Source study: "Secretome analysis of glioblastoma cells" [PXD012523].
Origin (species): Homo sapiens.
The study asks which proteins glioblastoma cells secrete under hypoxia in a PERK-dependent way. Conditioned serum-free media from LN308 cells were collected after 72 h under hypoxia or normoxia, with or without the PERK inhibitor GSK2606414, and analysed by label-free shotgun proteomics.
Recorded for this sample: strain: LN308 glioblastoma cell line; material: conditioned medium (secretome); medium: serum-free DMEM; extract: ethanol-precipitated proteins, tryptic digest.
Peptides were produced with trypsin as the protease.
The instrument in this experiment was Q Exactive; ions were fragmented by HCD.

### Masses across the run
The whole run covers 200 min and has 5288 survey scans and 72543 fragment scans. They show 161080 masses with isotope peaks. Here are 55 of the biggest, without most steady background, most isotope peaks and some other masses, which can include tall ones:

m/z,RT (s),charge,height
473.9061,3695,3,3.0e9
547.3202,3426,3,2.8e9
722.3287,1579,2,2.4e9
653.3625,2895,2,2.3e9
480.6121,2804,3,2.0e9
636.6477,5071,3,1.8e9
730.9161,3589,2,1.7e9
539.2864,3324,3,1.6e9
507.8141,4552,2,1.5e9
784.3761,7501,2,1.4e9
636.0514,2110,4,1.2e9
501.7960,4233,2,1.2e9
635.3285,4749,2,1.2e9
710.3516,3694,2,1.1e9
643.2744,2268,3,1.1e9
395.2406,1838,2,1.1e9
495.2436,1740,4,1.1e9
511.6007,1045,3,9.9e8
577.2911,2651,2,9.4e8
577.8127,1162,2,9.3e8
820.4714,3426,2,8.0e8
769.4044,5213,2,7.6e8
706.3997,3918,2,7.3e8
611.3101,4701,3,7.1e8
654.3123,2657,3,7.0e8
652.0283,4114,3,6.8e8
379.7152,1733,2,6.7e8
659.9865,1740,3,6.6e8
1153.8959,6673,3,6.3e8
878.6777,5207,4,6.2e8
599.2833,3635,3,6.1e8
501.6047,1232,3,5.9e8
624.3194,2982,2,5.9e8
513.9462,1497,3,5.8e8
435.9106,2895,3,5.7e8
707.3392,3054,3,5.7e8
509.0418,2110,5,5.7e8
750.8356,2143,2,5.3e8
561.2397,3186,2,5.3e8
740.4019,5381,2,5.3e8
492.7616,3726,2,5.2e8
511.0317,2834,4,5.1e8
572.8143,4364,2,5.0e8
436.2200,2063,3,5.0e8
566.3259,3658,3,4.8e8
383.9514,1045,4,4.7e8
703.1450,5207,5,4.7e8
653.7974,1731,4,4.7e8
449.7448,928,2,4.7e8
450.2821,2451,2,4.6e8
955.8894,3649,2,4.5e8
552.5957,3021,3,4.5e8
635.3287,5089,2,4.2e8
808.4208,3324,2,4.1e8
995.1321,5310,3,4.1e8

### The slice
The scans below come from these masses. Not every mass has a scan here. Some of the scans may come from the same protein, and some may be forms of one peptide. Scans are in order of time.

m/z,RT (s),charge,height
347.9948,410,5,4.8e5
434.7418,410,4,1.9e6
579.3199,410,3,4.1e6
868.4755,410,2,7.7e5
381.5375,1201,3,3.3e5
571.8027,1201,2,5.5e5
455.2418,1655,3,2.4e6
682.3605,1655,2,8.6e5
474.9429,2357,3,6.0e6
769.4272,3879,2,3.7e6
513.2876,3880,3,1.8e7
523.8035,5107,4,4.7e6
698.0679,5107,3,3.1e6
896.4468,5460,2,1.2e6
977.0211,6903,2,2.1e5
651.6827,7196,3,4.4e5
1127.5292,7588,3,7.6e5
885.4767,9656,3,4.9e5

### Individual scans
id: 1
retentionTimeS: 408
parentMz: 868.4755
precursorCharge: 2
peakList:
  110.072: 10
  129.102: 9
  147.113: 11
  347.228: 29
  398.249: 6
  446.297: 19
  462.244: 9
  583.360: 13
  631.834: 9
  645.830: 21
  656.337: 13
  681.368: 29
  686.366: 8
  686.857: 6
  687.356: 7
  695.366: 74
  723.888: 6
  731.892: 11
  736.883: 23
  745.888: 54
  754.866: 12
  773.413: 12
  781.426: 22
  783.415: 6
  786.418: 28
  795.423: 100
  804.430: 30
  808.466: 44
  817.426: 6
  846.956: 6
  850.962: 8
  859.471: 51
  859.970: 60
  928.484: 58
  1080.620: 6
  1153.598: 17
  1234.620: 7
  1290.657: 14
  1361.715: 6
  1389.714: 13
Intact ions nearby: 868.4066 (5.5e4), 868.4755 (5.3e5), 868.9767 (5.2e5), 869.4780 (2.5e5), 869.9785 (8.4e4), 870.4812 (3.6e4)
Leading candidate: AVAREESGKPGAHVTVK
Confidence: 99%
Interpreted peaks: 110.072: imm(H), 129.102: y1-H2O, 147.113: y1, 347.228: y3, 398.249: b4, 446.297: y4, 462.244: internal PGAHV, 583.360: y5, 645.830: b13^2+, 656.337: b6, 686.366: b14-H2O^2+, 686.857: b14-NH3^2+, 687.356: b14-NH3^2+ isotope, 695.366: b14^2+, 736.883: b15-H2O^2+, 745.888: b15^2+, 783.415: y15^2+, 786.418: b16-H2O^2+, 795.423: b16^2+, 808.466: y8, 859.471: precursor-H2O^2+, 859.970: precursor-NH3^2+, 928.484: b9, 1080.620: y11, 1153.598: b12, 1290.657: b13, 1389.714: b14

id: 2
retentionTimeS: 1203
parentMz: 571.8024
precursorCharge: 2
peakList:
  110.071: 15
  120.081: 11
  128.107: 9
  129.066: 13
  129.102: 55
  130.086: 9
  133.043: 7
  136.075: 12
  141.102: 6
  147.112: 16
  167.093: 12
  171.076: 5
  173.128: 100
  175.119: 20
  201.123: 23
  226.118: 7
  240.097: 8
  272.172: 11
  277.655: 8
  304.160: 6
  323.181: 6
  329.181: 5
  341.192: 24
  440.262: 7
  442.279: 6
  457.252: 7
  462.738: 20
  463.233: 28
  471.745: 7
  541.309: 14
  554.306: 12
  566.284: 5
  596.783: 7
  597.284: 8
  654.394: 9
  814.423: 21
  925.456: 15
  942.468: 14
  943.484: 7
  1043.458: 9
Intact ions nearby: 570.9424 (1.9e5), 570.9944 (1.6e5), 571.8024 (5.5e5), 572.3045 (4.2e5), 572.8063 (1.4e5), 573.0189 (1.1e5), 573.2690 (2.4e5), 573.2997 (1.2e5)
Leading candidate: SIQC(cam)LTVH(cam)K
Confidence: 90%
Interpreted peaks: 110.071: imm(H), 129.102: y1-H2O, 130.086: y1-NH3, 133.043: imm(C(cam)), 147.112: y1, 173.128: a2, 201.123: b2, 323.181: y2-H2O, 329.181: b3, 341.192: y2, 440.262: y3, 462.738: y7-H2O^2+, 463.233: y7-NH3^2+, 471.745: y7^2+, 541.309: y4, 654.394: y5, 814.423: y6, 925.456: y7-NH3

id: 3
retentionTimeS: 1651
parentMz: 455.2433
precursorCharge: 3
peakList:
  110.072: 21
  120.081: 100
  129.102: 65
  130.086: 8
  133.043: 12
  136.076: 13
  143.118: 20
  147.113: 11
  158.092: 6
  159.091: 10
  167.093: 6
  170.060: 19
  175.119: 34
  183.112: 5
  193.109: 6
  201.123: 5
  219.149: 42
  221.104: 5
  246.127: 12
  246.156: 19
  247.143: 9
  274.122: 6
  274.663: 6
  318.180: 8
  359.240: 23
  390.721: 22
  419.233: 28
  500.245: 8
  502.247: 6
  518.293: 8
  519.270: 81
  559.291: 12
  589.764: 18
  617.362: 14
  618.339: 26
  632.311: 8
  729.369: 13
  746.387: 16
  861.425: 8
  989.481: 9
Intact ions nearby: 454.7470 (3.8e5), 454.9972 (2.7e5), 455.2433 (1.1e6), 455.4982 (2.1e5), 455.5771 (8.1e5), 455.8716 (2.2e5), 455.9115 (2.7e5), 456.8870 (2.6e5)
Leading candidate: FVKQDQVC(cam)IAR
Confidence: 99%
Interpreted peaks: 120.081: imm(F), 133.043: imm(C(cam)), 158.092: y1-NH3, 175.119: y1, 219.149: a2, 246.127: internal C(cam)I-CO, 246.156: y2, 247.143: b2, 274.122: internal C(cam)I, 359.240: y3, 500.245: internal KQDQ, 502.247: y4-NH3, 519.270: y4, 559.291: y9^2+, 618.339: y5, 746.387: b6, 861.425: y7, 989.481: y8

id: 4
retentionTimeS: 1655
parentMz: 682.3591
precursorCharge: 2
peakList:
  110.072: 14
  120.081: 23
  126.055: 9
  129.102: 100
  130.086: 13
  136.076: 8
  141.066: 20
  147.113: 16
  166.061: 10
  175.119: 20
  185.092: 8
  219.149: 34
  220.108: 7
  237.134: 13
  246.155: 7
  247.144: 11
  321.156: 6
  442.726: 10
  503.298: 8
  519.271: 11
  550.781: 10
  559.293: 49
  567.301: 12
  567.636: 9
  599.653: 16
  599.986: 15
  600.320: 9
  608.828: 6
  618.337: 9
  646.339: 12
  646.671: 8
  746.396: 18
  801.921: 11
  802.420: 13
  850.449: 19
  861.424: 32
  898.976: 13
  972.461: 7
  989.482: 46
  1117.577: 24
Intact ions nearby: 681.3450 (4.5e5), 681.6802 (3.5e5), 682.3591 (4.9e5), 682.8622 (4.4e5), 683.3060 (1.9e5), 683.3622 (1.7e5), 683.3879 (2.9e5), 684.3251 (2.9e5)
The same neutral mass as scan 3, in a different charge state and at about the same time. Recurring here: that scan's b2, y1, y2, y4, y5, y7, y8 and y9^2+.
Leading candidate: FVKQDQVC(cam)IAR
Confidence: 99%
Interpreted peaks: 120.081: imm(F), 175.119: y1, 219.149: a2, 246.155: y2, 247.144: b2, 503.298: b4, 519.271: y4, 550.781: b9-H2O^2+, 559.293: y9^2+, 600.320: b5-H2O, 608.828: y10^2+, 618.337: y5, 861.424: y7, 972.461: y8-NH3, 989.482: y8, 1117.577: y9

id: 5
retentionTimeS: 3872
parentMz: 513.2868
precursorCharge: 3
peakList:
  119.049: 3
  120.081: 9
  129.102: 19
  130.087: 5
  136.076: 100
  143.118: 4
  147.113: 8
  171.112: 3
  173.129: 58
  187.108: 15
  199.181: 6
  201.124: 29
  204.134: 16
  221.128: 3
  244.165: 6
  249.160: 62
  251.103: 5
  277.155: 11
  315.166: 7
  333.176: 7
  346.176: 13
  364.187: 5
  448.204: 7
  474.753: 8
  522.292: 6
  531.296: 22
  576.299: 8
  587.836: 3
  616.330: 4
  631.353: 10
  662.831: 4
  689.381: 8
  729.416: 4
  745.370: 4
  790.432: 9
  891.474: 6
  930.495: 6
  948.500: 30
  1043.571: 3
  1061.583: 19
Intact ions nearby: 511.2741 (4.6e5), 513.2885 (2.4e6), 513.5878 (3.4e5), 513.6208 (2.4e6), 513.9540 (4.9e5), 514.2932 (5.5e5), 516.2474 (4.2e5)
Leading candidate: LYSILGTTLKDEGK
Confidence: 99%
Interpreted peaks: 129.102: y1-H2O, 130.087: y1-NH3, 136.076: imm(Y), 143.118: internal LG-CO, 147.113: y1, 171.112: internal LG, 173.129: internal SI-CO, 187.108: y2-NH3, 201.124: internal SI, 204.134: y2, 249.160: a2, 251.103: internal YS, 277.155: b2, 315.166: y3-H2O, 333.176: y3, 346.176: b3-H2O, 364.187: b3, 448.204: y4, 474.753: y9^2+, 522.292: y10-H2O^2+, 531.296: y10^2+, 576.299: y5, 587.836: y11^2+, 631.353: y12^2+, 689.381: y6, 790.432: y7, 891.474: y8, 930.495: y9-H2O, 948.500: y9, 1043.571: y10-H2O, 1061.583: y10

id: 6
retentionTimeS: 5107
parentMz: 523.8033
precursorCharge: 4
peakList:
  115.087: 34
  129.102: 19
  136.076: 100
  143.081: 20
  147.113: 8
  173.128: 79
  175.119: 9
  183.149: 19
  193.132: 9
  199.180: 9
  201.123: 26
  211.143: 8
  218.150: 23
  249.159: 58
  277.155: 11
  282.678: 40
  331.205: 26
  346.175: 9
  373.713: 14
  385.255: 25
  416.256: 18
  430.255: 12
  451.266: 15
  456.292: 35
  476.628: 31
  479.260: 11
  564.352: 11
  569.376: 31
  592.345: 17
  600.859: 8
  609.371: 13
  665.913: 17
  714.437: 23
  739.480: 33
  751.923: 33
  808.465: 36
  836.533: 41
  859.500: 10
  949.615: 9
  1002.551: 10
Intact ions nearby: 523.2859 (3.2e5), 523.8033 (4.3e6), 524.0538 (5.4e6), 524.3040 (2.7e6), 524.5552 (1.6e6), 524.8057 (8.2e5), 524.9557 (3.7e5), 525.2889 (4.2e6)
Compared with scan 5, this peptide measures about 554.35 Da heavier. The peaks in common include scan 5's b2 and y1. Moved by the same mass, divided by the ion's charge: that scan's y4 to 1002.551 (y9 here), y9^2+ to 751.923 (y14^2+ here), y10^2+ to 808.465 (y15^2+ here).
Leading candidate: LYSILGTTLKDEGKLLEAK
Confidence: 90%
Interpreted peaks: 129.102: y1-H2O, 136.076: imm(Y), 147.113: y1, 201.123: y2-NH3, 218.150: y2, 249.159: a2, 277.155: b2, 346.175: b3-H2O, 751.923: y14^2+, 808.465: y15^2+, 1002.551: y9

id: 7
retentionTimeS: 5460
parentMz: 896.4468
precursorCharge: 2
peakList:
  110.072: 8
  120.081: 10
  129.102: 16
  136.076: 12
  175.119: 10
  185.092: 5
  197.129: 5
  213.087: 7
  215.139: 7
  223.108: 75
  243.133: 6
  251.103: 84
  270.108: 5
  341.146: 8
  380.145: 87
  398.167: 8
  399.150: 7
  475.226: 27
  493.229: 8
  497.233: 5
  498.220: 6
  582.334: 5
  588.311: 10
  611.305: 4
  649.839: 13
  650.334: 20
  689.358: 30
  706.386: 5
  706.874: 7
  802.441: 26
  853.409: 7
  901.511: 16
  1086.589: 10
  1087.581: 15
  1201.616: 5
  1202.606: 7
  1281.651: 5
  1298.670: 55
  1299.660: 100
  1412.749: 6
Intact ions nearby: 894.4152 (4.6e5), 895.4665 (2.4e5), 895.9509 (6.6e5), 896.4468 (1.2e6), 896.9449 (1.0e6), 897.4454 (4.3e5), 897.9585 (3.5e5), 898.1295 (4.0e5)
Leading candidate: no reliable match

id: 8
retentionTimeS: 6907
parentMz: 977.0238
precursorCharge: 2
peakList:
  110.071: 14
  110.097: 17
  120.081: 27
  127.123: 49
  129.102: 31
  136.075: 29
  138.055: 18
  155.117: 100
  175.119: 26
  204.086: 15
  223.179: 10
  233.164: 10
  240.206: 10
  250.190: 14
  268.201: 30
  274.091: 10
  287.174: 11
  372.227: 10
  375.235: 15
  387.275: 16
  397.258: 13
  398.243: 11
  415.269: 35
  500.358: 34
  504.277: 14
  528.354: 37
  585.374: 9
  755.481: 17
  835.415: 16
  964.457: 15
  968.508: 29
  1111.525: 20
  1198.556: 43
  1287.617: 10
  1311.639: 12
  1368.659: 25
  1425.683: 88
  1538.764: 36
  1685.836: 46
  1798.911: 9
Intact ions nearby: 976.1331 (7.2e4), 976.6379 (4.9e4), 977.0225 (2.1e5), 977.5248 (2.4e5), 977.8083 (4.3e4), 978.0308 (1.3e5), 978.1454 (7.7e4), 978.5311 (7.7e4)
Leading candidate: (+26)-KLFIGGLSFETTEESLR
Confidence: 90%
Interpreted peaks: 120.081: imm(F), 127.123: a1, 155.117: b1, 175.119: y1, 240.206: a2, 250.190: b2-H2O, 268.201: b2, 375.235: y3, 387.275: a3, 397.258: b3-H2O, 398.243: b3-NH3, 415.269: b3, 500.358: a4, 504.277: y4, 528.354: b4, 585.374: b5, 755.481: b7, 835.415: y7, 964.457: y8, 968.508: precursor-NH3^2+, 1111.525: y9, 1198.556: y10, 1311.639: y11, 1368.659: y12, 1425.683: y13, 1538.764: y14, 1685.836: y15, 1798.911: y16

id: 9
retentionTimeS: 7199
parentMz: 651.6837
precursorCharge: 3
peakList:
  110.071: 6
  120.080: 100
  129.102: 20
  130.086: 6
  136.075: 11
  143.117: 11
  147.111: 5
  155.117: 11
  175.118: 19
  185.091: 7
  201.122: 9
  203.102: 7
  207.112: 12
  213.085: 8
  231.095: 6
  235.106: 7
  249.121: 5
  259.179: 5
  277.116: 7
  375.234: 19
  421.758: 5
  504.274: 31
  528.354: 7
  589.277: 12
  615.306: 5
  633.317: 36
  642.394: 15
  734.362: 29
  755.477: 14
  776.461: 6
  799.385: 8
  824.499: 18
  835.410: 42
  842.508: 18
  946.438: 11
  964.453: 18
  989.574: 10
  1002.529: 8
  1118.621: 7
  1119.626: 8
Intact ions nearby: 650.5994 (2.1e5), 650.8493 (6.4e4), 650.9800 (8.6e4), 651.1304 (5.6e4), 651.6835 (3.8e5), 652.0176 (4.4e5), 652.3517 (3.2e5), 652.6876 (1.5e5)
The same neutral mass as scan 8, at another charge, but 5 min later. Recurring here: that scan's b1, b4, b7, y1, y3, y4, y7 and y8.
Leading candidate: (+26)-KLFIGGLSFETTEESLR
Confidence: 65%
Interpreted peaks: 120.080: imm(F), 155.117: b1, 175.118: y1, 185.091: internal TT-H2O, 201.122: internal LS, 203.102: internal TT, 207.112: internal SF-CO, 213.085: internal ET-H2O, 231.095: internal ET, 235.106: internal SF, 249.121: internal FE-CO, 277.116: internal FE, 375.234: y3, 421.758: b8^2+, 504.274: y4, 528.354: b4, 615.306: y5-H2O, 633.317: y5, 642.394: b6, 734.362: y6, 755.477: b7, 824.499: b8-H2O, 835.410: y7, 842.508: b8, 946.438: y8-H2O, 964.453: y8, 989.574: b9, 1118.621: b10, 1119.626: b10 isotope

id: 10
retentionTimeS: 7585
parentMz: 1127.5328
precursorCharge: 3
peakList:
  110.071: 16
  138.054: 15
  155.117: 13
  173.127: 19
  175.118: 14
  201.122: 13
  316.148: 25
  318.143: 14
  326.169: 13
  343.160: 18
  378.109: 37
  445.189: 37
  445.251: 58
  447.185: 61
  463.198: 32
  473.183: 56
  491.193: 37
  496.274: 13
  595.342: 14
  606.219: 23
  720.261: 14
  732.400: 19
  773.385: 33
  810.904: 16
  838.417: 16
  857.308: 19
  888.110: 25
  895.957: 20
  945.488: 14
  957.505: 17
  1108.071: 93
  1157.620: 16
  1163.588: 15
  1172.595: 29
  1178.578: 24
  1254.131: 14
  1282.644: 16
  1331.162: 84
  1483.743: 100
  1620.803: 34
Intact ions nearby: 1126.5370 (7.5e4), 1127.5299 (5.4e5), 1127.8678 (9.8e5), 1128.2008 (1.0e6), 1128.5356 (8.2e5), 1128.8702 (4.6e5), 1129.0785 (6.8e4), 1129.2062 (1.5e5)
Leading candidate: C(pyrocam)FSIDNPGYEPEVVAVHPGGDTVAIGGVDGNVR
Confidence: 70%
Interpreted peaks: 110.071: imm(H), 173.127: internal SI-CO, 175.118: y1, 201.122: internal SI, 316.148: internal SID, 318.143: internal PGY, 326.169: internal PEV, 343.160: internal IDN, 378.109: b3, 445.251: y4, 447.185: internal PGYE, 463.198: a4, 473.183: b4-H2O, 491.193: b4, 496.274: internal PEVVA, 595.342: internal PEVVAV, 606.219: b5, 720.261: b6, 773.385: y8, 810.904: y17^2+, 857.308: b8-NH3, 895.957: y19^2+, 945.488: y20^2+, 957.505: y10, 1108.071: y23^2+, 1157.620: y12, 1163.588: y24-H2O^2+, 1172.595: y24^2+, 1254.131: y25^2+, 1282.644: y26^2+, 1331.162: y27^2+, 1483.743: y16, 1620.803: y17

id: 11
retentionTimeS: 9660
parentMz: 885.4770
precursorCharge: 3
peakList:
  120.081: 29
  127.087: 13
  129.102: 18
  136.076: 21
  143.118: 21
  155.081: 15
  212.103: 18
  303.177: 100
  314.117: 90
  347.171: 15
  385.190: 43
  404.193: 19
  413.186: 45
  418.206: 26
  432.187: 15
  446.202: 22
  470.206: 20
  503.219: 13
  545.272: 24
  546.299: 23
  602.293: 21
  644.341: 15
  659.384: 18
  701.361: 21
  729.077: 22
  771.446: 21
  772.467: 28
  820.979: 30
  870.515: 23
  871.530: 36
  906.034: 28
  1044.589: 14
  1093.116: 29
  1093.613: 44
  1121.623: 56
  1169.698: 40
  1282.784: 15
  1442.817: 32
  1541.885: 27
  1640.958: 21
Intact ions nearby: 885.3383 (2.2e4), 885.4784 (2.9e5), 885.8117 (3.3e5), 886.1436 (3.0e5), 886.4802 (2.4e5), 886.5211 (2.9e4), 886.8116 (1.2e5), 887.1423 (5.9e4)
Leading candidate: C(pyrocam)VAVGPGGYAVVVC(cam)IGQIVLLKDQR
Confidence: 70%
Interpreted peaks: 127.087: internal GP-CO, 136.076: imm(Y), 155.081: internal GP, 212.103: internal GPG, 303.177: y2, 314.117: b3, 385.190: a4, 413.186: b4, 418.206: y3, 446.202: internal PGGYA, 470.206: b5, 545.272: internal PGGYAV, 546.299: y4, 659.384: y5, 771.446: y13^2+, 772.467: y6, 820.979: y14^2+, 870.515: y15^2+, 871.530: y7, 906.034: y16^2+, 1044.589: y19^2+, 1093.116: y20^2+, 1093.613: y20^2+ isotope, 1121.623: y21^2+, 1169.698: y10, 1282.784: y11, 1442.817: y12, 1541.885: y13, 1640.958: y14

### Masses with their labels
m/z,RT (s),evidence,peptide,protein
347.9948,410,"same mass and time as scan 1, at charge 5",AVAREESGKPGAHVTVK,HNRNPA2B1
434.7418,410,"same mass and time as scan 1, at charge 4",AVAREESGKPGAHVTVK,HNRNPA2B1
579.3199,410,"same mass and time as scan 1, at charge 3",AVAREESGKPGAHVTVK,HNRNPA2B1
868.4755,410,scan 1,AVAREESGKPGAHVTVK,HNRNPA2B1
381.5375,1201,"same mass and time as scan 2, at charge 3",SIQC(cam)LTVH(cam)K,WDR1
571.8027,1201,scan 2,SIQC(cam)LTVH(cam)K,WDR1
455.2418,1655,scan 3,FVKQDQVC(cam)IAR,GSPT1 (or a close relative)
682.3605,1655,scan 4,FVKQDQVC(cam)IAR,GSPT1 (or a close relative)
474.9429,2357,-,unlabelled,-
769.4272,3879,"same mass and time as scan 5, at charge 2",LYSILGTTLKDEGK,WDR1
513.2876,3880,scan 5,LYSILGTTLKDEGK,WDR1
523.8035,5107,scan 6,LYSILGTTLKDEGKLLEAK,WDR1
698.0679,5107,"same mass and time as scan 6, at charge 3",LYSILGTTLKDEGKLLEAK,WDR1
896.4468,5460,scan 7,unlabelled,-
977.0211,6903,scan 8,(+26)-KLFIGGLSFETTEESLR,HNRNPA2B1
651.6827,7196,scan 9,(+26)-KLFIGGLSFETTEESLR (uncertain),"HNRNPA2B1, if the peptide is right"
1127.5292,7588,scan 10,C(pyrocam)FSIDNPGYEPEVVAVHPGGDTVAIGGVDGNVR (uncertain),"WDR1, if the peptide is right"
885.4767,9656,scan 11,C(pyrocam)VAVGPGGYAVVVC(cam)IGQIVLLKDQR (uncertain),"WDR1, if the peptide is right"

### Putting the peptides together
- Scans 1 and 8: 2 peptides of Heterogeneous nuclear ribonucleoproteins A2/B1 (HNRNPA2B1, P22626). These scans cover residues 22-38 and 96-112 of its 353 residues. Scan 9 may belong here too.
- Scans 2, 5 and 6: 3 peptides of WD repeat-containing protein 1 (WDR1, O75083). These scans cover residues 322-330 and 471-489 of its 606 residues. Scans 10 and 11 may belong here too.